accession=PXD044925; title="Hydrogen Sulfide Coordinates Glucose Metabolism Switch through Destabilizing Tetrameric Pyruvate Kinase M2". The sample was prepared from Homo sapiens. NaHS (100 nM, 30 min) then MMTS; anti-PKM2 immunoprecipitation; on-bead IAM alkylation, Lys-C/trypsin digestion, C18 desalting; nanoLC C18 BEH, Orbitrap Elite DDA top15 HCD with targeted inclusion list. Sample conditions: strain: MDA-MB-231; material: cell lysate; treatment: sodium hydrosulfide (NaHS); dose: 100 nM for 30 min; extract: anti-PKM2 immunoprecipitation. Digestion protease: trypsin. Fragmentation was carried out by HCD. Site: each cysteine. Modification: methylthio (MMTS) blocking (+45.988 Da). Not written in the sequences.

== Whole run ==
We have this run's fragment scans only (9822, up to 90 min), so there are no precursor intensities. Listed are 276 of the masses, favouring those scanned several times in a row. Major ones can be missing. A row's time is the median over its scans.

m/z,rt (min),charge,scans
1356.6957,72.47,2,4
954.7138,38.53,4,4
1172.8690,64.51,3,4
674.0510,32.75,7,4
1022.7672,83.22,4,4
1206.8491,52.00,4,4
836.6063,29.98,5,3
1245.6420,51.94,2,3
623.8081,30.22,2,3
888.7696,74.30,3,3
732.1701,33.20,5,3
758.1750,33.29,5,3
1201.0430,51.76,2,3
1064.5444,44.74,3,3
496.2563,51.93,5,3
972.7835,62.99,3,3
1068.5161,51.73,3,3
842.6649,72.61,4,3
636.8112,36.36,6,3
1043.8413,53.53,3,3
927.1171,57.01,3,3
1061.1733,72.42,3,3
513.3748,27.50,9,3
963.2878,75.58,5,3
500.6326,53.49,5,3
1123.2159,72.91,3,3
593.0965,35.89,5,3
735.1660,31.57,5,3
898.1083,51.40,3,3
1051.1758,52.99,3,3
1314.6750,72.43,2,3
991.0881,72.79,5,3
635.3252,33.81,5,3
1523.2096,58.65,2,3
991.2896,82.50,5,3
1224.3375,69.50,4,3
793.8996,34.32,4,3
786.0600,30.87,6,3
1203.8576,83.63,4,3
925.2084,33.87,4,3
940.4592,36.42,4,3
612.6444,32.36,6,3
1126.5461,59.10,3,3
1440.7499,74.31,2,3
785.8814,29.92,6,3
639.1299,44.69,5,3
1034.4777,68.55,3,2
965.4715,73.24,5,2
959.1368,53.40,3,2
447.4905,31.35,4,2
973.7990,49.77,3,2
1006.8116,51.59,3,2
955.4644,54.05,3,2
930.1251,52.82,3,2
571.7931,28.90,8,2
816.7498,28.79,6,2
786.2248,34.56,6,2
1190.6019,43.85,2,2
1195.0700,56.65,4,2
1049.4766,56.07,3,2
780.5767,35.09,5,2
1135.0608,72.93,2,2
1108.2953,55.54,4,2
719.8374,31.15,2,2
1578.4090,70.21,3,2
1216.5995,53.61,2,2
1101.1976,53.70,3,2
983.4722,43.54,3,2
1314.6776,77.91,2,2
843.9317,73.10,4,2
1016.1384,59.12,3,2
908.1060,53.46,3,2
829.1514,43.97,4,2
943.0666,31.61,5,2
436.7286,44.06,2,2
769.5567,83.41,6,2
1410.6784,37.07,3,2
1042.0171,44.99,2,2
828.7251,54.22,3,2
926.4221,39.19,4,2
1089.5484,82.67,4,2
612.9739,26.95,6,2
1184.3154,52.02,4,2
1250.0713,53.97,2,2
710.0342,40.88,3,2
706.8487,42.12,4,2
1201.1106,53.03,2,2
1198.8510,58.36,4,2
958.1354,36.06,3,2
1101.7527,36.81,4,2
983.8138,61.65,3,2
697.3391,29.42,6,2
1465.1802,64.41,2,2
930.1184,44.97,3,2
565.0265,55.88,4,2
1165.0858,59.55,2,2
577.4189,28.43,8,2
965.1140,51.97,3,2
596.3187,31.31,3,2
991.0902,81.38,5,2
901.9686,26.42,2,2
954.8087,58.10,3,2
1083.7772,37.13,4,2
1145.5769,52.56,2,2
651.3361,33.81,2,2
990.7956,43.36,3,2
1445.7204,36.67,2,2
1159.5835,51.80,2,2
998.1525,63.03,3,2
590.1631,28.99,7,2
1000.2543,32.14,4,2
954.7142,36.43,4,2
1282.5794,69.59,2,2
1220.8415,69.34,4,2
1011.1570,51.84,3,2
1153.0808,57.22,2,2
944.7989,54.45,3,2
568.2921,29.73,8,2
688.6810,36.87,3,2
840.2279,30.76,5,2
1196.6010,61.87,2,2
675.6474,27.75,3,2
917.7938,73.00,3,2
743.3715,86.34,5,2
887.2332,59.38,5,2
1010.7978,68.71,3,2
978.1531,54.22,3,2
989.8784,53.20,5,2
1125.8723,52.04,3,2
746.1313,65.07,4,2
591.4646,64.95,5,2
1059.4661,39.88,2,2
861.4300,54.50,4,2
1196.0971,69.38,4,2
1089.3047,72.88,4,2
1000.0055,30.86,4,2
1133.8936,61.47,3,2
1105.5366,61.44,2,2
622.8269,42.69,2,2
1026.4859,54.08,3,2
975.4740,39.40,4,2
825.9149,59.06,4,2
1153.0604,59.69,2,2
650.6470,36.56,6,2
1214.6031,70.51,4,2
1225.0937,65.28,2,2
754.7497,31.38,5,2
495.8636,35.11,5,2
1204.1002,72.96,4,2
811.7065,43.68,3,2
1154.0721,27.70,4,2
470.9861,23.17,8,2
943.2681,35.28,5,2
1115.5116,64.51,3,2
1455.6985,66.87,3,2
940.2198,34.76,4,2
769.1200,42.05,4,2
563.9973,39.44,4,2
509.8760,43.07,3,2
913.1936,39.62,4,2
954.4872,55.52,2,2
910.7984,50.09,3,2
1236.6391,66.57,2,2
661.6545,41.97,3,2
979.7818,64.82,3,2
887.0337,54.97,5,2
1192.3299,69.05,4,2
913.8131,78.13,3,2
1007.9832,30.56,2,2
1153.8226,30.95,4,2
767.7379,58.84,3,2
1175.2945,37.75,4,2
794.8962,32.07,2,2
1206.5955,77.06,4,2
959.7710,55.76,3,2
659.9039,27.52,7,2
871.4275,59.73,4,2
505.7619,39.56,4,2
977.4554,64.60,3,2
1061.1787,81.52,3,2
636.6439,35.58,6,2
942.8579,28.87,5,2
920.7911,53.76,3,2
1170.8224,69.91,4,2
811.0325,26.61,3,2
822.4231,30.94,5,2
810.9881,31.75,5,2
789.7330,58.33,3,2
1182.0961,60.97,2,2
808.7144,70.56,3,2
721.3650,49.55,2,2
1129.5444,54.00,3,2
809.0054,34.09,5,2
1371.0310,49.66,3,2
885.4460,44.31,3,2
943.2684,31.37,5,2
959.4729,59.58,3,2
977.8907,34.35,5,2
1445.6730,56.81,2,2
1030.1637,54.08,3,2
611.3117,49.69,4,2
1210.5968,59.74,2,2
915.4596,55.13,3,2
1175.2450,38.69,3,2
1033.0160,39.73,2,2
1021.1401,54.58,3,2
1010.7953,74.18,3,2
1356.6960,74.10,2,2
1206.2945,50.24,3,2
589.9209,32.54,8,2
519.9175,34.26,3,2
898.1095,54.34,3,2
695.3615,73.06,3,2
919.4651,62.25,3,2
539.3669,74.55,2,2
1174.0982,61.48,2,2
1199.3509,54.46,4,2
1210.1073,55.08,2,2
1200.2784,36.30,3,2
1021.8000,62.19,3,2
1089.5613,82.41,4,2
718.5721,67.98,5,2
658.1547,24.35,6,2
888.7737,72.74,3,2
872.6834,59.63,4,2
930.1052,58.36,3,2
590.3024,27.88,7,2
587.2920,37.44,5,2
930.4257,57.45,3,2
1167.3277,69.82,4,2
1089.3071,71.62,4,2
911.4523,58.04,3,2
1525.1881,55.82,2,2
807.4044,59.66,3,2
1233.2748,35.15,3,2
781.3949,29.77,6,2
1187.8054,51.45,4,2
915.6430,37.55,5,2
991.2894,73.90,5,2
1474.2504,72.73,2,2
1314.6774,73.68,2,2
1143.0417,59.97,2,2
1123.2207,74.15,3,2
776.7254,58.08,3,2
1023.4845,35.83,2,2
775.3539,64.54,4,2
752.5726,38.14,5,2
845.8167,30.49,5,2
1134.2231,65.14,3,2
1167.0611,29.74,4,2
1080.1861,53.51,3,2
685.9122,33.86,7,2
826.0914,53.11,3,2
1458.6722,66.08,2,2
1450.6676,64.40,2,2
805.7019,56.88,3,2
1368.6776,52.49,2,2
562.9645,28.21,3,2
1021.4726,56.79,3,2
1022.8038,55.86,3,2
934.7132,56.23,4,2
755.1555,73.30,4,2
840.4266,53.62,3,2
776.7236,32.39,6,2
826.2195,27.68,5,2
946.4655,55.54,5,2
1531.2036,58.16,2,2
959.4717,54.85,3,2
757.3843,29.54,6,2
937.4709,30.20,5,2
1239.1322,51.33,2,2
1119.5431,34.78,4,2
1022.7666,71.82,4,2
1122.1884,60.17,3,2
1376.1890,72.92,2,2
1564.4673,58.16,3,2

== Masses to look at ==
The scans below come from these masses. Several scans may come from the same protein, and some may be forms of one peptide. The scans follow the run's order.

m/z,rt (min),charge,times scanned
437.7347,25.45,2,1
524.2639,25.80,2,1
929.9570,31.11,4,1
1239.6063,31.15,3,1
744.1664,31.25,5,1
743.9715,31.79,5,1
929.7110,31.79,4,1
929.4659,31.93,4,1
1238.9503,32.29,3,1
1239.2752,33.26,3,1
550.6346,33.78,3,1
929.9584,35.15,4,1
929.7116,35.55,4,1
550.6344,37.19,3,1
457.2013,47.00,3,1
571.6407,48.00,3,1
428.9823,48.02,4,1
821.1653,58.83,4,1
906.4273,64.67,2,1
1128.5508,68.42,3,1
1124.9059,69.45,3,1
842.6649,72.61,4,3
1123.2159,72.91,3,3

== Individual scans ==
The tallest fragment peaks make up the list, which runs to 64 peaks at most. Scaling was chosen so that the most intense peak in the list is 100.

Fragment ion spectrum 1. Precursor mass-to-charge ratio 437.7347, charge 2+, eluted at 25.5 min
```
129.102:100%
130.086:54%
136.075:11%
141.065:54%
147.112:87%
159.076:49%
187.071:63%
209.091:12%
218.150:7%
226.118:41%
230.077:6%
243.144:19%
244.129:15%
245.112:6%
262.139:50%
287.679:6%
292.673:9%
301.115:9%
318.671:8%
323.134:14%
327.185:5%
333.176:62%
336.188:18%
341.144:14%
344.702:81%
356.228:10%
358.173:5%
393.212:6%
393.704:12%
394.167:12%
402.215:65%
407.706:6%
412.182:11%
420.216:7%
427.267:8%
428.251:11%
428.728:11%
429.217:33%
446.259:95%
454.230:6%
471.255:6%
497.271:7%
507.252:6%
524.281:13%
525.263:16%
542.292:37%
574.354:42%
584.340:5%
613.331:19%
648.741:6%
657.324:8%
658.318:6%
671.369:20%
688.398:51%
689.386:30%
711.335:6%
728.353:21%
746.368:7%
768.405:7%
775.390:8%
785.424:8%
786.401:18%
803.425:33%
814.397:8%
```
Peak annotations:
* 147.112 = y1
* 262.139 = y2
* 333.176 = y3
* 446.259 = y4
* 574.354 = y5
* 287.679 = y5²⁺
* 688.398 = y6
* 344.702 = y6²⁺
* 803.425 = y7
* 402.215 = y7²⁺
* 187.071 = b2
* 301.115 = b3
* 542.292 = b5
* 613.331 = b6
* 728.353 = b7
* 129.102 = y1-H2O
* 130.086 = y1-NH3
* 244.129 = y2-H2O
* 245.112 = y2-NH3
* 428.251 = y4-H2O
* 671.369 = y6-NH3
* 336.188 = y6-NH3²⁺
* 786.401 = y7-NH3
* 393.212 = y7-H2O²⁺
* 393.704 = y7-NH3²⁺
* 412.182 = b4-NH3
* 524.281 = b5-H2O
* 525.263 = b5-NH3
* 711.335 = b7-NH3
* 159.076 = a2
* 428.728 = p-H2O²⁺
* 230.077 = DN internal
* 243.144 = NK internal
* 356.228 = NKL internal
* 358.173 = DNK internal
* 427.267 = NKLA internal
* 471.255 = DNKL internal
Candidate: ADNKLADK
Posterior probability: 99%

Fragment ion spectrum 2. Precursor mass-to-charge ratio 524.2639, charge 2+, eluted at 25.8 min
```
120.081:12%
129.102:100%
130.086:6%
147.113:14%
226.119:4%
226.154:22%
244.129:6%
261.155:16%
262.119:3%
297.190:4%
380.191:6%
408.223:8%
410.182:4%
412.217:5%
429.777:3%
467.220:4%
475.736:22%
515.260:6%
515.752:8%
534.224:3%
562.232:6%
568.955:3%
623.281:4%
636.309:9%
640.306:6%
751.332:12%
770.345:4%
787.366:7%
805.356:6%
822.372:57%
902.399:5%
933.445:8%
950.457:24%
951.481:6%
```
Peak annotations:
* 147.113 = y1
* 261.155 = y2
* 408.223 = y3
* 636.309 = y5
* 751.332 = y6
* 822.372 = y7
* 950.457 = y8
* 475.736 = y8²⁺
* 226.154 = b2
* 297.190 = b3
* 412.217 = b4
* 640.306 = b6
* 787.366 = b7
* 129.102 = y1-H2O
* 130.086 = y1-NH3
* 244.129 = y2-NH3
* 933.445 = y8-NH3
* 467.220 = y8-NH3²⁺
* 623.281 = b6-NH3
* 770.345 = b7-NH3
* 515.260 = p-H2O²⁺
* 515.752 = p-NH3²⁺
* 262.119 = NF internal
* 120.081 = imm F
Candidate: PKADNNFNK
Posterior probability: 99%

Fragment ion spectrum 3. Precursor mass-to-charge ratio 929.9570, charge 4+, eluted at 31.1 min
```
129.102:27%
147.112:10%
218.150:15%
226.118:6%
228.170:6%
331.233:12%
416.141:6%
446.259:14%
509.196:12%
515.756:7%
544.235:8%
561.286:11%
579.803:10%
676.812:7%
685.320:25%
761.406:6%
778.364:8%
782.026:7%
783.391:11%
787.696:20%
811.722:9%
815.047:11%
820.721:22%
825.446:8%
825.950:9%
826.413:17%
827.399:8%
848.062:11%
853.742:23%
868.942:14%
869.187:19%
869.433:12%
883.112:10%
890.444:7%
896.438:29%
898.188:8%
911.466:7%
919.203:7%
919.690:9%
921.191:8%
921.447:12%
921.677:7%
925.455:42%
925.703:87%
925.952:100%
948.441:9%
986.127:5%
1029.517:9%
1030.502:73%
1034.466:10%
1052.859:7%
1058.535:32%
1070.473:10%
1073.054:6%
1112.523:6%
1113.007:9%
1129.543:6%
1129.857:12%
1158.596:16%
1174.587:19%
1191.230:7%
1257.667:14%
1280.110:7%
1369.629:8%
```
Peak annotations:
* 147.112 = y1
* 218.150 = y2
* 331.233 = y3
* 446.259 = y4
* 561.286 = y5
* 761.406 = y7
* 1030.502 = y10
* 515.756 = y10²⁺
* 1158.596 = y11
* 579.803 = y11²⁺
* 1257.667 = y12
* 825.446 = y16²⁺
* 911.466 = y18²⁺
* 1174.587 = y23²⁺
* 783.391 = y23³⁺
* 883.112 = y26³⁺
* 921.447 = y27³⁺
* 1058.535 = y31³⁺
* 868.942 = y34⁴⁺
* 416.141 = b4
* 544.235 = b5
* 826.413 = b8
* 1070.473 = b10
* 1369.629 = b13
* 685.320 = b13²⁺
* 948.441 = b18²⁺
* 1034.466 = b20²⁺
* 1112.523 = b22²⁺
* 787.696 = b23³⁺
* 820.721 = b24³⁺
* 1280.110 = b25²⁺
* 853.742 = b25³⁺
* 896.438 = b26³⁺
* 986.127 = b29³⁺
* 1052.859 = b31³⁺
* 1129.543 = b33³⁺
* 129.102 = y1-H2O
* 676.812 = b13-NH3²⁺
* 925.455 = p-H2O⁴⁺
* 925.703 = p-NH3⁴⁺
* 228.170 = VK internal
* 825.950 = y16²⁺+i
* 869.187 = y34⁴⁺+i
* 869.433 = y34⁴⁺+2i
* 925.952 = p-NH3⁴⁺+i
Candidate: EDGNKPGKEDGNKPGKEDGN(deam)GVHVVKPGDTVN(deam)DIAK
Posterior probability: 95%

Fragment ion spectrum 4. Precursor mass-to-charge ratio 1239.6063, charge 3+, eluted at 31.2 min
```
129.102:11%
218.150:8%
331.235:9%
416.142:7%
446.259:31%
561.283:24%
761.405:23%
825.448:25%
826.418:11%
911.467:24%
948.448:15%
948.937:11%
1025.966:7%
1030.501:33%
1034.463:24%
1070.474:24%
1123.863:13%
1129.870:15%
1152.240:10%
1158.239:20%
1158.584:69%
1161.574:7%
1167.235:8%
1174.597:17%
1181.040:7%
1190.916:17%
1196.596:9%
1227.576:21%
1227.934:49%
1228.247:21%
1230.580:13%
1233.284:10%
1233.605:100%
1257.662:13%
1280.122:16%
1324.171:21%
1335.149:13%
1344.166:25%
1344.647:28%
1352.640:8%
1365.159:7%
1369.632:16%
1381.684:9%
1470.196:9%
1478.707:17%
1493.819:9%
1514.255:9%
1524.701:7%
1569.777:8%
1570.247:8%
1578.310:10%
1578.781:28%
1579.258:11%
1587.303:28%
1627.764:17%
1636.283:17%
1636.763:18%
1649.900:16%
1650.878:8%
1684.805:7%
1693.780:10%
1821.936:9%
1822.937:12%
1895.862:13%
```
Same neutral mass as scan 3, in a different charge state and at about the same time. Recurring here: scan 3's y5, y7, y10, y11, y12, y16²⁺, y18²⁺ and y23²⁺.
Peak annotations:
* 218.150 = y2
* 331.235 = y3
* 446.259 = y4
* 561.283 = y5
* 761.405 = y7
* 1030.501 = y10
* 1158.584 = y11
* 1257.662 = y12
* 1493.819 = y14
* 1649.900 = y16
* 825.448 = y16²⁺
* 1821.936 = y18
* 911.467 = y18²⁺
* 1174.597 = y23²⁺
* 1324.171 = y26²⁺
* 1381.684 = y27²⁺
* 1587.303 = y31²⁺
* 1196.596 = y35³⁺
* 416.142 = b4
* 826.418 = b8
* 1070.474 = b10
* 1369.632 = b13
* 1895.862 = b18
* 948.448 = b18²⁺
* 1034.463 = b20²⁺
* 1181.040 = b23²⁺
* 1230.580 = b24²⁺
* 1280.122 = b25²⁺
* 1344.166 = b26²⁺
* 1478.707 = b29²⁺
* 1578.781 = b31²⁺
* 1636.283 = b32²⁺
* 1693.780 = b33²⁺
* 129.102 = y1-H2O
* 1578.310 = y31-H2O²⁺
* 1025.966 = b20-NH3²⁺
* 1335.149 = b26-H2O²⁺
* 1470.196 = b29-NH3²⁺
* 1569.777 = b31-H2O²⁺
* 1570.247 = b31-NH3²⁺
* 1627.764 = b32-NH3²⁺
* 1684.805 = b33-H2O²⁺
* 1233.605 = p-H2O³⁺
* 1822.937 = y18+i
Candidate: EDGNKPGKEDGNKPGKEDGN(deam)GVHVVKPGDTVN(deam)DIAK
Posterior probability: 98%

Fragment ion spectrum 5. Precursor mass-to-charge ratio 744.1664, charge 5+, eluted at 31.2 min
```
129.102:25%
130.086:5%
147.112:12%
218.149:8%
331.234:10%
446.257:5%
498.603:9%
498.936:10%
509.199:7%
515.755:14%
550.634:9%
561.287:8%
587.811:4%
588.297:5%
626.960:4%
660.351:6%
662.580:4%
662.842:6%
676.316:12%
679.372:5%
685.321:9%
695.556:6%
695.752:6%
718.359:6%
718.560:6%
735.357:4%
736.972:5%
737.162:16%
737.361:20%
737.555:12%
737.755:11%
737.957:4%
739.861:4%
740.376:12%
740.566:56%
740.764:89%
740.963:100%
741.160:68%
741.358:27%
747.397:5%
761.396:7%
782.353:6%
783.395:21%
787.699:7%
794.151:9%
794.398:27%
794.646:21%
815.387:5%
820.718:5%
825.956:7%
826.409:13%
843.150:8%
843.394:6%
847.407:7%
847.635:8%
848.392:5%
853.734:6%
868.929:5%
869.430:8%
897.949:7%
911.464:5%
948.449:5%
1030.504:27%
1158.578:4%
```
Same neutral mass as scan 4, at another charge and at about the same time. Shared peaks include scan 4's b18²⁺, y2, y3, y4, y5, y7, y10 and y18²⁺.
Peak annotations:
* 147.112 = y1
* 218.149 = y2
* 331.234 = y3
* 446.257 = y4
* 561.287 = y5
* 660.351 = y6
* 761.396 = y7
* 1030.504 = y10
* 515.755 = y10²⁺
* 747.397 = y14²⁺
* 498.603 = y14³⁺
* 550.634 = y16³⁺
* 911.464 = y18²⁺
* 783.395 = y23³⁺
* 718.359 = y35⁵⁺
* 826.409 = b8
* 685.321 = b13²⁺
* 948.449 = b18²⁺
* 787.699 = b23³⁺
* 820.718 = b24³⁺
* 853.734 = b25³⁺
* 129.102 = y1-H2O
* 130.086 = y1-NH3
* 676.316 = b13-H2O²⁺
* 740.566 = p-H2O⁵⁺
* 740.764 = p-NH3⁵⁺
* 498.936 = y14³⁺+i
* 718.560 = y35⁵⁺+i
* 740.963 = p-NH3⁵⁺+i
* 741.160 = p-NH3⁵⁺+2i
* 741.358 = p-NH3⁵⁺+3i
Candidate: EDGNKPGKEDGNKPGKEDGN(deam)GVHVVKPGDTVN(deam)DIAK
Posterior probability: 80%

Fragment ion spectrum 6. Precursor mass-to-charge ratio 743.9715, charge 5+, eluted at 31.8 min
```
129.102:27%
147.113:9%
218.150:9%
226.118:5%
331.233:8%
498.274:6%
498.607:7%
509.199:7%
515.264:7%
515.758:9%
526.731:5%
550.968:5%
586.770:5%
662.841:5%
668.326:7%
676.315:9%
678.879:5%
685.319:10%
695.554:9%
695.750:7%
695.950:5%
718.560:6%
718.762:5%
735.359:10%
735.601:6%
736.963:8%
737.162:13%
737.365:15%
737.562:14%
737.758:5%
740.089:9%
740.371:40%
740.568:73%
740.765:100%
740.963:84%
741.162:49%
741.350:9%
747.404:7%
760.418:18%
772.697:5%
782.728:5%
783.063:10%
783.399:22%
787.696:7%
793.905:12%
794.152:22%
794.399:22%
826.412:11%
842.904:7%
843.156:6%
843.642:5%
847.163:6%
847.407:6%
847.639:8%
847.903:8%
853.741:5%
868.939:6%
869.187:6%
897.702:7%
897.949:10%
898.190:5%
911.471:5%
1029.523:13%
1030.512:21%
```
Peak annotations:
* 147.113 = y1
* 218.150 = y2
* 331.233 = y3
* 760.418 = y7
* 1029.523 = y10
* 515.264 = y10²⁺
* 498.274 = y14³⁺
* 783.063 = y23³⁺
* 826.412 = b8
* 685.319 = b13²⁺
* 787.696 = b23³⁺
* 853.741 = b25³⁺
* 129.102 = y1-H2O
* 526.731 = b10-H2O²⁺
* 676.315 = b13-H2O²⁺
* 740.371 = p-H2O⁵⁺
* 740.568 = p-NH3⁵⁺
* 498.607 = y14³⁺+i
* 740.765 = p-NH3⁵⁺+i
* 740.963 = p-NH3⁵⁺+2i
* 741.162 = p-NH3⁵⁺+3i
* 783.399 = y23³⁺+i
Candidate: EDGNKPGKEDGNKPGKEDGN(deam)GVHVVKPGDTVNDIAK
Posterior probability: 35%
Lower-ranked matches: EDGNKPGKEDGNKPGKEDGNGVHVVKPGDTVNDIAK at M+1 (confidence 30%); EDGNKPGKEDGN(deam)KPGKEDGNGVHVVKPGDTVNDIAK (confidence 5%)

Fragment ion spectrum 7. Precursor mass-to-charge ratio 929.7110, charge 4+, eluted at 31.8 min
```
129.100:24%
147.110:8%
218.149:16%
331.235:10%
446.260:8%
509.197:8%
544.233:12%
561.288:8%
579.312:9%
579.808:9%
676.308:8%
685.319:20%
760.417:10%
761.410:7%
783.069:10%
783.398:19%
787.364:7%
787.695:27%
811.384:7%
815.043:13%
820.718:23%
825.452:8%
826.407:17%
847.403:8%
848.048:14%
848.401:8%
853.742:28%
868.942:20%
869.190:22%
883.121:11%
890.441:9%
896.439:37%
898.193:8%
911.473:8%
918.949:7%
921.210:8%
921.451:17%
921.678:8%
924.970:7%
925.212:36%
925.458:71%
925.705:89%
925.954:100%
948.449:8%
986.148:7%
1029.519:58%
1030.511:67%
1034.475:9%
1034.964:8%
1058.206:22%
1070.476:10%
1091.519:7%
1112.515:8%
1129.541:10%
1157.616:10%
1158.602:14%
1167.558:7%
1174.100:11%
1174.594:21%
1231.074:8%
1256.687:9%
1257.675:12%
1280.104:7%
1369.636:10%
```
Relative to scan 4, the neutral mass is about 0.98 Da lighter. The peaks in common include scan 4's y3, y4, y5, y7, y10, y11, y12 and y16²⁺. Moved by the same mass, divided by the ion's charge: scan 4's y23²⁺ to 1174.100.
Peak annotations:
* 147.110 = y1
* 218.149 = y2
* 331.235 = y3
* 446.260 = y4
* 561.288 = y5
* 761.410 = y7
* 1030.511 = y10
* 1158.602 = y11
* 579.808 = y11²⁺
* 1257.675 = y12
* 825.452 = y16²⁺
* 1174.100 = y23²⁺
* 783.069 = y23³⁺
* 1058.206 = y31³⁺
* 544.233 = b5
* 826.407 = b8
* 1070.476 = b10
* 1369.636 = b13
* 685.319 = b13²⁺
* 948.449 = b18²⁺
* 787.364 = b23³⁺
* 676.308 = b13-H2O²⁺
* 925.212 = p-H2O⁴⁺
* 925.458 = p-NH3⁴⁺
* 783.398 = y23³⁺+i
* 925.705 = p-NH3⁴⁺+i
* 925.954 = p-NH3⁴⁺+2i
* 1174.594 = y23²⁺+i
Candidate: EDGNKPGKEDGNKPGKEDGNGVHVVKPGDTVN(deam)DIAK
Posterior probability: 75%
Lower-ranked matches: EDGNKPGKEDGNKPGKEDGN(deam)GVHVVKPGDTVNDIAK (confidence 15%)
The site of the modification is ambiguous.

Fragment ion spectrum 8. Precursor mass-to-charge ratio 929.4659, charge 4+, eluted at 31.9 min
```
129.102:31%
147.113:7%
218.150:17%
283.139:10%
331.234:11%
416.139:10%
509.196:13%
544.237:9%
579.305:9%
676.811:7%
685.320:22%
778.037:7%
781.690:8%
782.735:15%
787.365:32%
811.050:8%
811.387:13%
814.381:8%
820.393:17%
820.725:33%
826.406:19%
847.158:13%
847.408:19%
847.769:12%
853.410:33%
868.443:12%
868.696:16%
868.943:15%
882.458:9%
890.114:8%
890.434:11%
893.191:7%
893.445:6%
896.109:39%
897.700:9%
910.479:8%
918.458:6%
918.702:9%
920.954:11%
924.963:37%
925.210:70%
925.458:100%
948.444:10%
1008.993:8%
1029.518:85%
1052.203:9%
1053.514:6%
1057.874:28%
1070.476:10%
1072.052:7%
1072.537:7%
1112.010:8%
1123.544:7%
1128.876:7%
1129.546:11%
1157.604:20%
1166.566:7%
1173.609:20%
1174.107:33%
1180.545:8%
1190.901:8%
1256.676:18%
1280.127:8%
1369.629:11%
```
Relative to scan 4, the neutral mass is about 1.96 Da lighter. The peaks in common include scan 4's b4, b8, b10, b13, b18²⁺, y2 and y3. Shifted by that mass, divided by the ion's charge: that scan's y18²⁺ to 910.479, y23²⁺ to 1173.609.
Peak annotations:
* 147.113 = y1
* 218.150 = y2
* 331.234 = y3
* 1029.518 = y10
* 1157.604 = y11
* 579.305 = y11²⁺
* 1256.676 = y12
* 910.479 = y18²⁺
* 1173.609 = y23²⁺
* 782.735 = y23³⁺
* 882.458 = y26³⁺
* 1057.874 = y31³⁺
* 868.443 = y34⁴⁺
* 416.139 = b4
* 544.237 = b5
* 826.406 = b8
* 1070.476 = b10
* 1369.629 = b13
* 685.320 = b13²⁺
* 948.444 = b18²⁺
* 1112.010 = b22²⁺
* 1180.545 = b23²⁺
* 787.365 = b23³⁺
* 820.393 = b24³⁺
* 853.410 = b25³⁺
* 896.109 = b26³⁺
* 1128.876 = b33³⁺
* 1166.566 = b34³⁺
* 129.102 = y1-H2O
* 676.811 = b13-NH3²⁺
* 924.963 = p-H2O⁴⁺
* 925.210 = p-NH3⁴⁺
* 820.725 = b24³⁺+i
* 868.696 = y34⁴⁺+i
* 868.943 = y34⁴⁺+2i
* 925.458 = p-NH3⁴⁺+i
* 1174.107 = y23²⁺+i
Candidate: EDGNKPGKEDGNKPGKEDGNGVHVVKPGDTVNDIAK
Posterior probability: 90%

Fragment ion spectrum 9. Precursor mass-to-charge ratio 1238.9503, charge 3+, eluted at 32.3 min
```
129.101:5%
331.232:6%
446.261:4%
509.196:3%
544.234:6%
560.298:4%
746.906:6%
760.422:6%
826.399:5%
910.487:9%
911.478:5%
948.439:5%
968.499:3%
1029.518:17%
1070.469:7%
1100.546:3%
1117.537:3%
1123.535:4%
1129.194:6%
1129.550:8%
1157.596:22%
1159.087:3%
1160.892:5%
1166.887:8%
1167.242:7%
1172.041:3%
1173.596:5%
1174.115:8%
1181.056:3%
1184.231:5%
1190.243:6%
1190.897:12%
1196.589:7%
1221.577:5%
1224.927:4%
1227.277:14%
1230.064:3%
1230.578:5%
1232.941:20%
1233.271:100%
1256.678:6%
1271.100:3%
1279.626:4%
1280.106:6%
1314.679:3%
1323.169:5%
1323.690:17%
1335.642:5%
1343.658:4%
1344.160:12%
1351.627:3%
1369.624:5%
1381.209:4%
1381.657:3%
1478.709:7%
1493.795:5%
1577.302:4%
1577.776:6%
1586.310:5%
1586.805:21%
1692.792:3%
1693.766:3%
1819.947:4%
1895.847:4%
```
Same neutral mass as scan 8, at another charge and at about the same time. The peaks in common include that scan's b13, b18²⁺, y3, y10, y11, y12, y18²⁺ and y23²⁺.
Peak annotations:
* 331.232 = y3
* 446.261 = y4
* 560.298 = y5
* 760.422 = y7
* 1029.518 = y10
* 1157.596 = y11
* 1256.678 = y12
* 746.906 = y14²⁺
* 1819.947 = y18
* 910.487 = y18²⁺
* 1173.596 = y23²⁺
* 1323.169 = y26²⁺
* 1586.310 = y31²⁺
* 544.234 = b5
* 826.399 = b8
* 1070.469 = b10
* 1369.624 = b13
* 1895.847 = b18
* 948.439 = b18²⁺
* 1230.064 = b24²⁺
* 1279.626 = b25²⁺
* 1343.658 = b26²⁺
* 1692.792 = b33²⁺
* 129.101 = y1-H2O
* 1314.679 = y26-NH3²⁺
* 1577.302 = y31-H2O²⁺
* 1577.776 = y31-NH3²⁺
* 1351.627 = b13-H2O
* 1172.041 = b23-NH3²⁺
* 1221.577 = b24-NH3²⁺
* 1271.100 = b25-NH3²⁺
* 1232.941 = p-H2O³⁺
* 1233.271 = p-NH3³⁺
* 1344.160 = b26²⁺+i
Candidate: EDGNKPGKEDGNKPGKEDGNGVHVVKPGDTVNDIAK
Posterior probability: 90%

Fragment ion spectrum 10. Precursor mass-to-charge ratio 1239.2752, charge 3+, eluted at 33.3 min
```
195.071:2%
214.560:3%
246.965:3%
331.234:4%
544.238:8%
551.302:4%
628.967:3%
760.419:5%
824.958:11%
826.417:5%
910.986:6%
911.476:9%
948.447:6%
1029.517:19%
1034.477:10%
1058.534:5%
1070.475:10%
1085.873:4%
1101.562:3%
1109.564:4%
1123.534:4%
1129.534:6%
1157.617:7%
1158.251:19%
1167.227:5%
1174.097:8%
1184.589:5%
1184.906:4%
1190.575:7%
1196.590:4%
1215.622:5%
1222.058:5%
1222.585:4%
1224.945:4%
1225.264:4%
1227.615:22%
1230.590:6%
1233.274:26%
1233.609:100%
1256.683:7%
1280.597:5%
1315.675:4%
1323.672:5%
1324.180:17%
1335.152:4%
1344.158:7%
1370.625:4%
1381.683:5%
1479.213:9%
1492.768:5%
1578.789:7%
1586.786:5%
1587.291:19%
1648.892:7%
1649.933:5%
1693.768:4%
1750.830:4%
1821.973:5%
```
Compared with scan 4, this peptide measures about 0.99 Da lighter. The peaks in common include scan 4's b8, b10, b18²⁺, b20²⁺, b24²⁺, b26²⁺, b31²⁺ and y3. Moved by the same mass: that scan's y7 to 760.419, y10 to 1029.517, y11 to 1157.617, y12 to 1256.683, y16 to 1648.892.
Peak annotations:
* 331.234 = y3
* 760.419 = y7
* 1029.517 = y10
* 1157.617 = y11
* 1256.683 = y12
* 1648.892 = y16
* 824.958 = y16²⁺
* 910.986 = y18²⁺
* 1174.097 = y23²⁺
* 1323.672 = y26²⁺
* 1586.786 = y31²⁺
* 544.238 = b5
* 826.417 = b8
* 1070.475 = b10
* 948.447 = b18²⁺
* 1034.477 = b20²⁺
* 1230.590 = b24²⁺
* 1344.158 = b26²⁺
* 1578.789 = b31²⁺
* 1222.058 = b24-NH3²⁺
* 1335.152 = b26-H2O²⁺
* 1233.274 = p-H2O³⁺
* 1233.609 = p-NH3³⁺
* 1587.291 = y31²⁺+i
Candidate: EDGNKPGKEDGNKPGKEDGN(deam)GVHVVKPGDTVNDIAK
Posterior probability: 90%

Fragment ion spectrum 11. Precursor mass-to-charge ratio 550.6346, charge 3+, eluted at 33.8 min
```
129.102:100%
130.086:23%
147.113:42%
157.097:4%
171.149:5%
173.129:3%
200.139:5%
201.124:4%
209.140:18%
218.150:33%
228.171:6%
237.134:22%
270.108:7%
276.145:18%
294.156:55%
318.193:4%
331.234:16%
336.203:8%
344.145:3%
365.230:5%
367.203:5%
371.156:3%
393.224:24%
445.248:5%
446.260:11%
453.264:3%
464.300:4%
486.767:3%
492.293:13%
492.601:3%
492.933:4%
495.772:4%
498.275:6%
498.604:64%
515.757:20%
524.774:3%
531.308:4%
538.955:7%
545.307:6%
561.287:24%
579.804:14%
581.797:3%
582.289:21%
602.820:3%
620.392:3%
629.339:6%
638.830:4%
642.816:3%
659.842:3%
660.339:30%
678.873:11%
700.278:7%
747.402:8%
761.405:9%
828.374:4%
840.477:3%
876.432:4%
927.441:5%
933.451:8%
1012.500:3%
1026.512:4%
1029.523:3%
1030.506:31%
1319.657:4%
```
Peak annotations:
* 147.113 = y1
* 218.150 = y2
* 331.234 = y3
* 761.405 = y15²⁺
* 828.374 = b8
* 1012.500 = b10
* 1319.657 = b13
* 660.339 = b13²⁺
* 129.102 = y1-H2O
* 130.086 = y1-NH3
* 200.139 = y2-H2O
* 201.124 = y2-NH3
* 393.224 = LAHA internal
Candidate: KGPEDTAQ(deam)LAHAVLAK
Posterior probability: 75%
Source protein: Syntaxin-binding protein 2 (STXBP2, Q15833), if the peptide is right

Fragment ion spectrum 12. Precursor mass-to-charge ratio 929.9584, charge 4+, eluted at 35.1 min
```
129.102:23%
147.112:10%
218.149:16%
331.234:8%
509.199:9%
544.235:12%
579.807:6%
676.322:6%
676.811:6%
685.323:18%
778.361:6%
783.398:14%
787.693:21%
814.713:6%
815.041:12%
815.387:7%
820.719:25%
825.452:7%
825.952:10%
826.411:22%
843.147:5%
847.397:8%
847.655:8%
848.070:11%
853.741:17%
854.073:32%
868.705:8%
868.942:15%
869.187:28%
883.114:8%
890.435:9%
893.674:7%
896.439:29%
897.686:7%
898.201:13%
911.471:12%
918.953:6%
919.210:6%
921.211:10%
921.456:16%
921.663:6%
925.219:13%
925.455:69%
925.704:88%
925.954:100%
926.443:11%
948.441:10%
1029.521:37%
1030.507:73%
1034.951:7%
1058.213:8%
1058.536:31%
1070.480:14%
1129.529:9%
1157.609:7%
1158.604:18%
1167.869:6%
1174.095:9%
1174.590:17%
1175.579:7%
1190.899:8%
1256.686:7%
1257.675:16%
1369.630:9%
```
The same precursor as scan 3, but 4 min later. Shared peaks include that scan's y16²⁺, y18²⁺, y23²⁺, y23³⁺, y26³⁺, y27³⁺, y31³⁺ and y34⁴⁺.
Peak annotations:
* 147.112 = y1
* 218.149 = y2
* 331.234 = y3
* 1030.507 = y10
* 1158.604 = y11
* 579.807 = y11²⁺
* 1257.675 = y12
* 825.452 = y16²⁺
* 911.471 = y18²⁺
* 1174.590 = y23²⁺
* 783.398 = y23³⁺
* 883.114 = y26³⁺
* 921.456 = y27³⁺
* 1058.536 = y31³⁺
* 868.942 = y34⁴⁺
* 544.235 = b5
* 826.411 = b8
* 1070.480 = b10
* 1369.630 = b13
* 685.323 = b13²⁺
* 948.441 = b18²⁺
* 787.693 = b23³⁺
* 820.719 = b24³⁺
* 853.741 = b25³⁺
* 896.439 = b26³⁺
* 1129.529 = b33³⁺
* 1190.899 = b35³⁺
* 129.102 = y1-H2O
* 676.322 = b13-H2O²⁺
* 676.811 = b13-NH3²⁺
* 925.455 = p-H2O⁴⁺
* 925.704 = p-NH3⁴⁺
* 825.952 = y16²⁺+i
* 854.073 = b25³⁺+i
* 869.187 = y34⁴⁺+i
* 925.954 = p-NH3⁴⁺+i
Candidate: EDGNKPGKEDGNKPGKEDGN(deam)GVHVVKPGDTVN(deam)DIAK
Posterior probability: 85%

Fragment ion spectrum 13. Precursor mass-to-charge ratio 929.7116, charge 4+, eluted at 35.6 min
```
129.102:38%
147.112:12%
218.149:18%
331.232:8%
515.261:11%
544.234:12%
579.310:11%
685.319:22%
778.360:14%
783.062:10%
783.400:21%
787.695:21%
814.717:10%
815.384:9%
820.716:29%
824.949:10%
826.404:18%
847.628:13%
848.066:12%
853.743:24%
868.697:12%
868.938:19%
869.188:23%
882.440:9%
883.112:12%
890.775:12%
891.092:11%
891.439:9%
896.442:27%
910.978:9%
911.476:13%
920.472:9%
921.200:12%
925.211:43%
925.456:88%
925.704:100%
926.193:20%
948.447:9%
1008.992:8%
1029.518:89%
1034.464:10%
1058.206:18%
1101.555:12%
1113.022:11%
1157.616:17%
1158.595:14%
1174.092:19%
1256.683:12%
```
The same neutral mass as scan 10, at another charge, but 2 min later. Shared peaks include scan 10's b20²⁺, y3, y10, y11, y12, y16²⁺, y18²⁺ and y23²⁺.
Peak annotations:
* 147.112 = y1
* 218.149 = y2
* 331.232 = y3
* 1029.518 = y10
* 515.261 = y10²⁺
* 1157.616 = y11
* 579.310 = y11²⁺
* 1256.683 = y12
* 824.949 = y16²⁺
* 910.978 = y18²⁺
* 1174.092 = y23²⁺
* 783.062 = y23³⁺
* 1058.206 = y31³⁺
* 544.234 = b5
* 826.404 = b8
* 685.319 = b13²⁺
* 948.447 = b18²⁺
* 1034.464 = b20²⁺
* 787.695 = b23³⁺
* 820.716 = b24³⁺
* 853.743 = b25³⁺
* 896.442 = b26³⁺
* 129.102 = y1-H2O
* 925.211 = p-H2O⁴⁺
* 925.456 = p-NH3⁴⁺
* 783.400 = y23³⁺+i
* 911.476 = y18²⁺+i
* 925.704 = p-NH3⁴⁺+i
Candidate: EDGNKPGKEDGNKPGKEDGN(deam)GVHVVKPGDTVNDIAK
Posterior probability: 90%

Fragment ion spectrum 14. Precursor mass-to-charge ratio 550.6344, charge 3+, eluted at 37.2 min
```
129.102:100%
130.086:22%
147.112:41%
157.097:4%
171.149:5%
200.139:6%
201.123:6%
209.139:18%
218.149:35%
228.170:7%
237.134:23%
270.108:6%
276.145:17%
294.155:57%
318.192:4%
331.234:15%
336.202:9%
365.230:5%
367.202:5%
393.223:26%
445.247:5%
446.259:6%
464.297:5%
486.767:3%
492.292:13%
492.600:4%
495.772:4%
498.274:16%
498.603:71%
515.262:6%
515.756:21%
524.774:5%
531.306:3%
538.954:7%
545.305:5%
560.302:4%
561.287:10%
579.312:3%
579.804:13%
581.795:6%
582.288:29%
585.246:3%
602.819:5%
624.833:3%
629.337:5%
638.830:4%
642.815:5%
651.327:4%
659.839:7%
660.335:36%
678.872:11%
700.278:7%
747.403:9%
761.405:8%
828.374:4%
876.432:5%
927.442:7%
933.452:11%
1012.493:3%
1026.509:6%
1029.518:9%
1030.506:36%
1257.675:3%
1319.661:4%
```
Peak annotations:
* 147.112 = y1
* 218.149 = y2
* 331.234 = y3
* 761.405 = y15²⁺
* 828.374 = b8
* 1012.493 = b10
* 1319.661 = b13
* 660.335 = b13²⁺
* 129.102 = y1-H2O
* 130.086 = y1-NH3
* 200.139 = y2-H2O
* 201.123 = y2-NH3
* 651.327 = b13-H2O²⁺
* 393.223 = LAHA internal
Candidate: KGPEDTAQ(deam)LAHAVLAK
Posterior probability: 70%
Source protein: Syntaxin-binding protein 2 (STXBP2, Q15833), if the peptide is right

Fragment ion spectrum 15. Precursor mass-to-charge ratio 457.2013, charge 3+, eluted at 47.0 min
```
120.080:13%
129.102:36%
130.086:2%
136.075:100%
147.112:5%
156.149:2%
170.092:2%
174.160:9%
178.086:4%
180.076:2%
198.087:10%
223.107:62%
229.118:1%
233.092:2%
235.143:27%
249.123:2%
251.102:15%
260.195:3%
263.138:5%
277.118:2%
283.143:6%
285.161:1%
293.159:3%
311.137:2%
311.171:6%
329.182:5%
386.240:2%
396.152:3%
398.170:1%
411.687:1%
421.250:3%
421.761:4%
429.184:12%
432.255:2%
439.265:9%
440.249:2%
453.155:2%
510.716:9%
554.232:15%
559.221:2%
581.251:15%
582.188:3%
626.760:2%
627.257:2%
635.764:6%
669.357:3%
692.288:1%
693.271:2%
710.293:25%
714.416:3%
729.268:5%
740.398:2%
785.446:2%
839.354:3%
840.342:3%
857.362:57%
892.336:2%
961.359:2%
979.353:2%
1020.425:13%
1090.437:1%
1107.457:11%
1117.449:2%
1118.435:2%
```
Peak annotations:
* 147.112 = y1
* 432.255 = y3
* 581.251 = y4
* 710.293 = y5
* 857.362 = y6
* 429.184 = y6²⁺
* 1020.425 = y7
* 510.716 = y7²⁺
* 1107.457 = y8
* 554.232 = y8²⁺
* 635.764 = y9²⁺
* 263.138 = b2
* 129.102 = y1-H2O
* 130.086 = y1-NH3
* 692.288 = y5-H2O
* 693.271 = y5-NH3
* 839.354 = y6-H2O
* 840.342 = y6-NH3
* 1090.437 = y8-NH3
* 626.760 = y9-H2O²⁺
* 235.143 = a2
* 223.107 = YS-CO internal
* 233.092 = YS-H2O internal
* 249.123 = FE-CO internal
* 251.102 = YS internal
* 277.118 = FE internal
* 283.143 = YF-CO internal
* 311.137 = YF internal
* 398.170 = SYF internal
* 120.080 = imm F
* 136.075 = imm Y
* 627.257 = y9-H2O²⁺+i
Candidate: VYSYFECREK
Posterior probability: 99%
Source protein: Nicotinamide phosphoribosyltransferase (NAMPT, P43490)

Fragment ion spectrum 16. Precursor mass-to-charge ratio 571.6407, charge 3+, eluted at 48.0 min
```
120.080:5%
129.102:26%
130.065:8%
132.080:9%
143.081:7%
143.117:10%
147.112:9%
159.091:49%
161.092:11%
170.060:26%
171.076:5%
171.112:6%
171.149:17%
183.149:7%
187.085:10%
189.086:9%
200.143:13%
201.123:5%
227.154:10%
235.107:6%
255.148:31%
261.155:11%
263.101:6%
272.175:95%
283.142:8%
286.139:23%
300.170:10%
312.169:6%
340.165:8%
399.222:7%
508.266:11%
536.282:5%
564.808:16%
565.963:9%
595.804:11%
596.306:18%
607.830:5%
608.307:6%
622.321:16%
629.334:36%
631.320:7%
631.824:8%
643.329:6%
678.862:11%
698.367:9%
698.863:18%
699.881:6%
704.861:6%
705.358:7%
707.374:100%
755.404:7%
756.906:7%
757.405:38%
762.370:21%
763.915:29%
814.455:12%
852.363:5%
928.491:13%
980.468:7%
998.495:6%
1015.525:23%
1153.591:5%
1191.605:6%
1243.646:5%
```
Peak annotations:
* 147.112 = y1
* 261.155 = y2
* 629.334 = y5
* 814.455 = y7
* 928.491 = y8
* 1015.525 = y9
* 508.266 = y9²⁺
* 564.808 = y10²⁺
* 1243.646 = y11
* 622.321 = y11²⁺
* 678.862 = y12²⁺
* 707.374 = y13²⁺
* 763.915 = y14²⁺
* 300.170 = b2
* 129.102 = y1-H2O
* 998.495 = y9-NH3
* 698.367 = y13-H2O²⁺
* 698.863 = y13-NH3²⁺
* 755.404 = y14-NH3²⁺
* 272.175 = a2
* 565.963 = p-NH3³⁺
* 143.117 = IG-CO internal
* 171.112 = IG internal
* 201.123 = LS internal
* 286.139 = GLD internal
* 399.222 = IGLD internal
* 159.091 = imm W
Candidate: WIGLDLSNGKPRDNK
Posterior probability: 99%
Source protein: T-complex protein 1 subunit alpha (TCP1, P17987)

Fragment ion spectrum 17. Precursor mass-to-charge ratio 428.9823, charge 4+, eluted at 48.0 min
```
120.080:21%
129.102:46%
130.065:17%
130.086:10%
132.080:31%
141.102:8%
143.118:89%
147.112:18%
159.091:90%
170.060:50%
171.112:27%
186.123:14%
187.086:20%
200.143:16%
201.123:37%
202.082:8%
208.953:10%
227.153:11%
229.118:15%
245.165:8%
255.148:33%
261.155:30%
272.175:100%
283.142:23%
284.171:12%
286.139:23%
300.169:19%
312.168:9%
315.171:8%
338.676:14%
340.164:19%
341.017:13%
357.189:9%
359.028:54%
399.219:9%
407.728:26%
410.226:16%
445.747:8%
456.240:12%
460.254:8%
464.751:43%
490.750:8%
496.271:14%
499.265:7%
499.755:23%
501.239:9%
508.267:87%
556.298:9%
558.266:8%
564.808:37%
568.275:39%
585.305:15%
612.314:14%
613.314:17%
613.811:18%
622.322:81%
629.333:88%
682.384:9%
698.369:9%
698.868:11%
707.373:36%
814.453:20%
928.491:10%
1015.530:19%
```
Same neutral mass as scan 16, in a different charge state and at about the same time. Recurring here: scan 16's y5, y7, y8, y9, y9²⁺, y10²⁺, y11²⁺ and y13²⁺.
Peak annotations:
* 147.112 = y1
* 261.155 = y2
* 629.333 = y5
* 315.171 = y5²⁺
* 814.453 = y7
* 407.728 = y7²⁺
* 928.491 = y8
* 464.751 = y8²⁺
* 1015.530 = y9
* 508.267 = y9²⁺
* 564.808 = y10²⁺
* 622.322 = y11²⁺
* 707.373 = y13²⁺
* 300.169 = b2
* 357.189 = b3
* 585.305 = b5
* 129.102 = y1-H2O
* 130.086 = y1-NH3
* 612.314 = y5-NH3
* 399.219 = y7-NH3²⁺
* 456.240 = y8-NH3²⁺
* 499.265 = y9-H2O²⁺
* 499.755 = y9-NH3²⁺
* 556.298 = y10-NH3²⁺
* 613.314 = y11-H2O²⁺
* 613.811 = y11-NH3²⁺
* 698.369 = y13-H2O²⁺
* 698.868 = y13-NH3²⁺
* 272.175 = a2
* 143.118 = IG-CO internal
* 171.112 = IG internal
* 186.123 = GK internal
* 201.123 = LS internal
* 202.082 = SN internal
* 229.118 = LD internal
* 286.139 = GLD internal
* 159.091 = imm W
Candidate: WIGLDLSNGKPRDNK
Posterior probability: 99%
Source protein: T-complex protein 1 subunit alpha (TCP1, P17987)

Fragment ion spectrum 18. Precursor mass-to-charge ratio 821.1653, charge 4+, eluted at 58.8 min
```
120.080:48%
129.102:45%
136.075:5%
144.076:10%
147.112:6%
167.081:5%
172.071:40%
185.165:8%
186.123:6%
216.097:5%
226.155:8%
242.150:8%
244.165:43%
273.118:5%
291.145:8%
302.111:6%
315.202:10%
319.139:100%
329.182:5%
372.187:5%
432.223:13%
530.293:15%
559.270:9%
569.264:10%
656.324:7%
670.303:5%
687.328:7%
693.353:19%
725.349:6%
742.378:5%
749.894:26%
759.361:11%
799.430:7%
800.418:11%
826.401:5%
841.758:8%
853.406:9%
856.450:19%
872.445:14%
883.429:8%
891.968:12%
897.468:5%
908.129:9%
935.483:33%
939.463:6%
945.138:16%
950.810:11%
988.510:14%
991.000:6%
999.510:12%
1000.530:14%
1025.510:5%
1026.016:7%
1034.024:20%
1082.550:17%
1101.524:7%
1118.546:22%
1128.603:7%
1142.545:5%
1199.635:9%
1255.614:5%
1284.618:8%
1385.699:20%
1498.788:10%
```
Peak annotations:
* 147.112 = y1
* 244.165 = y2
* 315.202 = y3
* 530.293 = y5
* 759.361 = y7
* 872.445 = y8
* 1000.530 = y9
* 1128.603 = y10
* 1199.635 = y11
* 1385.699 = y13
* 693.353 = y13²⁺
* 1498.788 = y14
* 749.894 = y14²⁺
* 799.430 = y15²⁺
* 856.450 = y16²⁺
* 891.968 = y17²⁺
* 935.483 = y18²⁺
* 999.510 = y19²⁺
* 1034.024 = y20²⁺
* 1082.550 = y21²⁺
* 908.129 = y26³⁺
* 950.810 = y27³⁺
* 988.510 = y28³⁺
* 172.071 = b2
* 319.139 = b3
* 432.223 = b4
* 1118.546 = b10
* 1284.618 = b12
* 841.758 = b24³⁺
* 129.102 = y1-H2O
* 226.155 = y2-H2O
* 656.324 = y12-NH3²⁺
* 991.000 = y19-NH3²⁺
* 1025.510 = y20-NH3²⁺
* 302.111 = b3-NH3
* 1101.524 = b10-NH3
* 883.429 = b17-H2O²⁺
* 144.076 = a2
* 291.145 = a3
* 167.081 = PS(-h2o) internal
* 216.097 = QS internal
* 242.150 = IQ internal
* 273.118 = SAN internal
* 329.182 = IQS internal
* 372.187 = SANV internal
* 120.080 = imm F
* 1026.016 = y20-NH3²⁺+i
Candidate: NGFIQSLKDDPS(-h2o)QSANVLGEAQKLNDSQAPK
Posterior probability: 90%

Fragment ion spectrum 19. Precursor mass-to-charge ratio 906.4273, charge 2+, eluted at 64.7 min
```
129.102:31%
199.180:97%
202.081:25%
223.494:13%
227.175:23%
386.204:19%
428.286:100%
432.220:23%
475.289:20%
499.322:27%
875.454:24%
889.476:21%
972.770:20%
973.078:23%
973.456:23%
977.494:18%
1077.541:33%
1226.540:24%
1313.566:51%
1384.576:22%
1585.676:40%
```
Peak annotations:
* 428.286 = y4
* 499.322 = y5
* 875.454 = y8
* 1077.541 = y10
* 1226.540 = y11
* 1313.566 = y12
* 1585.676 = y15
* 227.175 = b2
* 1384.576 = b13
* 129.102 = y1-H2O
* 199.180 = a2
* 202.081 = SN internal
* 386.204 = ISNA internal
Candidate: IISNASCTTNCLAPLAK
Posterior probability: 90%
Source protein: Glyceraldehyde-3-phosphate dehydrogenase (GAPDH, P04406)

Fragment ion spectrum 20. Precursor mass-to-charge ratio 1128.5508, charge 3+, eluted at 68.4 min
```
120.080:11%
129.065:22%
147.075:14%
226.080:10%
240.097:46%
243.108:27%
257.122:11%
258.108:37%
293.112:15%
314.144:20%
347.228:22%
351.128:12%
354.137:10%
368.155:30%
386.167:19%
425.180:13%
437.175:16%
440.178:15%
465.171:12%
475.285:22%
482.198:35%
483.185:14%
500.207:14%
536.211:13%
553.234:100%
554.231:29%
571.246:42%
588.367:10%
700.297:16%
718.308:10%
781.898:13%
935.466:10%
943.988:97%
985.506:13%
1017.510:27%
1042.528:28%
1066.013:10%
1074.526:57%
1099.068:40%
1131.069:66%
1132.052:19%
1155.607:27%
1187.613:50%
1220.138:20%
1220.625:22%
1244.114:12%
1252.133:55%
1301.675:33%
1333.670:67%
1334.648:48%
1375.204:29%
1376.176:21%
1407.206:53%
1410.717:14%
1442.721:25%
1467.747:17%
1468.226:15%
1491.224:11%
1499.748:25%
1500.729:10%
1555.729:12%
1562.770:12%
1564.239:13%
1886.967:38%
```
Peak annotations:
* 347.228 = y3
* 475.285 = y4
* 588.367 = y5
* 1562.770 = y13
* 781.898 = y13²⁺
* 1886.967 = y16
* 943.988 = y16²⁺
* 1017.510 = y17²⁺
* 1074.526 = y18²⁺
* 1131.069 = y19²⁺
* 1187.613 = y20²⁺
* 1252.133 = y21²⁺
* 1333.670 = y22²⁺
* 1407.206 = y23²⁺
* 1442.721 = y24²⁺
* 1499.748 = y25²⁺
* 258.108 = b2
* 386.167 = b3
* 500.207 = b4
* 571.246 = b5
* 718.308 = b6
* 935.466 = y16-NH3²⁺
* 985.506 = y17-CH4SO²⁺
* 1042.528 = y18-CH4SO²⁺
* 1066.013 = y18-NH3²⁺
* 1099.068 = y19-CH4SO²⁺
* 1155.607 = y20-CH4SO²⁺
* 1220.138 = y21-CH4SO²⁺
* 1375.204 = y23-CH4SO²⁺
* 1410.717 = y24-CH4SO²⁺
* 1467.747 = y25-CH4SO²⁺
* 1491.224 = y25-NH3²⁺
* 240.097 = b2-H2O
* 368.155 = b3-H2O
* 482.198 = b4-H2O
* 483.185 = b4-NH3
* 553.234 = b5-H2O
* 700.297 = b6-H2O
* 243.108 = QN internal
* 257.122 = QQ internal
* 293.112 = YE internal
* 314.144 = QNA internal
* 440.178 = FYE internal
* 120.080 = imm F
Candidate: EQQNAFYEILNM(ox)PNLNEEQRNGFIQSLK
Posterior probability: 99%

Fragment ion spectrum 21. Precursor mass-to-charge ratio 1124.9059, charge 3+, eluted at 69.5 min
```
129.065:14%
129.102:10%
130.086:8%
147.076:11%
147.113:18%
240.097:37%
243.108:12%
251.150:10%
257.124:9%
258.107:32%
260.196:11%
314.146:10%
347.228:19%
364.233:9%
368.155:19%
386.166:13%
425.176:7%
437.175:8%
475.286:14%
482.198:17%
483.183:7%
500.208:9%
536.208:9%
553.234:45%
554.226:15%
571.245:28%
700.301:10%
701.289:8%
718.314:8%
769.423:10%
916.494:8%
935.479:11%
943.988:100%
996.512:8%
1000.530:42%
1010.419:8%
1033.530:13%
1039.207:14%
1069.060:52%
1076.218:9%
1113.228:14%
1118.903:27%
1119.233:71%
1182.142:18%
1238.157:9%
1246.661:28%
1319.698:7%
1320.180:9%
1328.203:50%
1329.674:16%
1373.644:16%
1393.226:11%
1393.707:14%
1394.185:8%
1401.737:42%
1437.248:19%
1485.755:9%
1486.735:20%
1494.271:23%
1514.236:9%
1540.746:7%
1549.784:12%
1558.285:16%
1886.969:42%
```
Peak annotations:
* 147.113 = y1
* 260.196 = y2
* 347.228 = y3
* 475.286 = y4
* 1319.698 = y11
* 1886.969 = y16
* 943.988 = y16²⁺
* 1000.530 = y17²⁺
* 1069.060 = y18²⁺
* 1182.142 = y20²⁺
* 1246.661 = y21²⁺
* 1328.203 = y22²⁺
* 1401.737 = y23²⁺
* 1437.248 = y24²⁺
* 1494.271 = y25²⁺
* 996.512 = y25³⁺
* 1558.285 = y26²⁺
* 1039.207 = y26³⁺
* 258.107 = b2
* 386.166 = b3
* 500.208 = b4
* 571.245 = b5
* 718.314 = b6
* 1010.419 = b8
* 1373.644 = b11
* 1486.735 = b12
* 129.102 = y1-H2O
* 130.086 = y1-NH3
* 935.479 = y16-NH3²⁺
* 1238.157 = y21-NH3²⁺
* 1393.226 = y23-NH3²⁺
* 1485.755 = y25-NH3²⁺
* 1549.784 = y26-NH3²⁺
* 240.097 = b2-H2O
* 368.155 = b3-H2O
* 482.198 = b4-H2O
* 483.183 = b4-NH3
* 553.234 = b5-H2O
* 700.301 = b6-H2O
* 701.289 = b6-NH3
* 1118.903 = p-H2O³⁺
* 1119.233 = p-NH3³⁺
* 243.108 = QN internal
* 251.150 = LH internal
* 257.124 = QQ internal
* 314.146 = QNA internal
* 364.233 = ILH internal
Candidate: EQQNAFYEILHLPNLNEEQRNGFIQSLK
Posterior probability: 99%

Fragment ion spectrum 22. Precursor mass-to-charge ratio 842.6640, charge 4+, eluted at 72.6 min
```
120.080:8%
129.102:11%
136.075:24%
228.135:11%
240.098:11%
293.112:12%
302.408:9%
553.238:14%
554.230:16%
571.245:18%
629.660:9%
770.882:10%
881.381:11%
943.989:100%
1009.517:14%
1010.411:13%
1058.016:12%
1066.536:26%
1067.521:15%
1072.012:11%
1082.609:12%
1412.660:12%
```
Compared with scan 20, the neutral mass is about 16.00 Da lighter. Recurring here: that scan's b5 and y16²⁺. Shifted by that mass, divided by the ion's charge: scan 20's y17²⁺ to 1009.517, y18²⁺ to 1066.536.
Peak annotations:
* 943.989 = y16²⁺
* 629.660 = y16³⁺
* 1009.517 = y17²⁺
* 1066.536 = y18²⁺
* 571.245 = b5
* 881.381 = b7
* 1010.411 = b8
* 129.102 = y1-H2O
* 1058.016 = y18-NH3²⁺
* 240.098 = b2-H2O
* 553.238 = b5-H2O
* 554.230 = b5-NH3
* 228.135 = LN internal
* 293.112 = YE internal
* 120.080 = imm F
* 136.075 = imm Y
Candidate: EQQNAFYEILNMPNLNEEQRNGFIQSLK
Posterior probability: 60%

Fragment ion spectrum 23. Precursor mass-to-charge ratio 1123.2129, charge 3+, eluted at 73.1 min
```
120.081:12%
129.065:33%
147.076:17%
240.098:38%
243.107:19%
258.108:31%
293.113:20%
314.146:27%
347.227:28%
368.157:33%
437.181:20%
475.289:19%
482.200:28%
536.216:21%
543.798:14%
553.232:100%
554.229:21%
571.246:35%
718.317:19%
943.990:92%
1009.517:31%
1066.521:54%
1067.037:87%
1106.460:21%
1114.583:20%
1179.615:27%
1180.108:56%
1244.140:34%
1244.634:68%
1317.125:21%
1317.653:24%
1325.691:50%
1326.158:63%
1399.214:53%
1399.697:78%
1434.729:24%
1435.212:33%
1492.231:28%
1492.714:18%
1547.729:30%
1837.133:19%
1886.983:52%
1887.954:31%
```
Against scan 20, this peptide measures about 16.01 Da lighter. Recurring here: scan 20's b2, b5, b6, y3, y4, y16 and y16²⁺. Moved by the same mass, divided by the ion's charge: scan 20's y17²⁺ to 1009.517, y18²⁺ to 1066.521, y20²⁺ to 1179.615, y21²⁺ to 1244.140, y22²⁺ to 1325.691.
Peak annotations:
* 347.227 = y3
* 475.289 = y4
* 1886.983 = y16
* 943.990 = y16²⁺
* 1009.517 = y17²⁺
* 1066.521 = y18²⁺
* 1179.615 = y20²⁺
* 1244.140 = y21²⁺
* 1325.691 = y22²⁺
* 1399.214 = y23²⁺
* 1434.729 = y24²⁺
* 258.108 = b2
* 571.246 = b5
* 718.317 = b6
* 1317.125 = b22²⁺
* 240.098 = b2-H2O
* 368.157 = b3-H2O
* 482.200 = b4-H2O
* 553.232 = b5-H2O
* 554.229 = b5-NH3
* 1106.460 = b9-NH3
* 243.107 = QN internal
* 293.113 = YE internal
* 314.146 = QNA internal
* 120.081 = imm F
* 1180.108 = y20²⁺+i
* 1244.634 = y21²⁺+i
Candidate: EQQNAFYEILNMPNLNEEQRNGFIQSLK
Posterior probability: 90%

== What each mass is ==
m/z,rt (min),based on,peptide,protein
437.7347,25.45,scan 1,ADNKLADK,-
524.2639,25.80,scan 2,PKADNNFNK,-
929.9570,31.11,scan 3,EDGNKPGKEDGNKPGKEDGN(deam)GVHVVKPGDTVN(deam)DIAK,-
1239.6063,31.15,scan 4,EDGNKPGKEDGNKPGKEDGN(deam)GVHVVKPGDTVN(deam)DIAK,-
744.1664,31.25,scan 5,EDGNKPGKEDGNKPGKEDGN(deam)GVHVVKPGDTVN(deam)DIAK (uncertain),-
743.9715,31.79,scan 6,EDGNKPGKEDGNKPGKEDGN(deam)GVHVVKPGDTVNDIAK (only a guess),-
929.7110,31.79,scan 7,EDGNKPGKEDGNKPGKEDGNGVHVVKPGDTVN(deam)DIAK (site uncertain),-
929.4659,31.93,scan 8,EDGNKPGKEDGNKPGKEDGNGVHVVKPGDTVNDIAK,-
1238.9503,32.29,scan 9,EDGNKPGKEDGNKPGKEDGNGVHVVKPGDTVNDIAK,-
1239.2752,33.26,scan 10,EDGNKPGKEDGNKPGKEDGN(deam)GVHVVKPGDTVNDIAK,-
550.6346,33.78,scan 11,KGPEDTAQ(deam)LAHAVLAK (uncertain),"STXBP2, if the peptide is right"
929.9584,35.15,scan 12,EDGNKPGKEDGNKPGKEDGN(deam)GVHVVKPGDTVN(deam)DIAK,-
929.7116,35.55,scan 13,EDGNKPGKEDGNKPGKEDGN(deam)GVHVVKPGDTVNDIAK,-
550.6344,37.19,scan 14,KGPEDTAQ(deam)LAHAVLAK (uncertain),"STXBP2, if the peptide is right"
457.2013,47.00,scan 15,VYSYFECREK,NAMPT
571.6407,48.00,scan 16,WIGLDLSNGKPRDNK,TCP1
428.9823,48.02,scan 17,WIGLDLSNGKPRDNK,TCP1
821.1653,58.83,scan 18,NGFIQSLKDDPS(-h2o)QSANVLGEAQKLNDSQAPK,-
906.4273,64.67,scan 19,IISNASCTTNCLAPLAK,GAPDH
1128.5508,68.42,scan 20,EQQNAFYEILNM(ox)PNLNEEQRNGFIQSLK,-
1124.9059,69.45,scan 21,EQQNAFYEILHLPNLNEEQRNGFIQSLK,-
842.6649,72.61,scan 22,EQQNAFYEILNMPNLNEEQRNGFIQSLK (uncertain),-
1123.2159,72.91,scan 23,EQQNAFYEILNMPNLNEEQRNGFIQSLK,-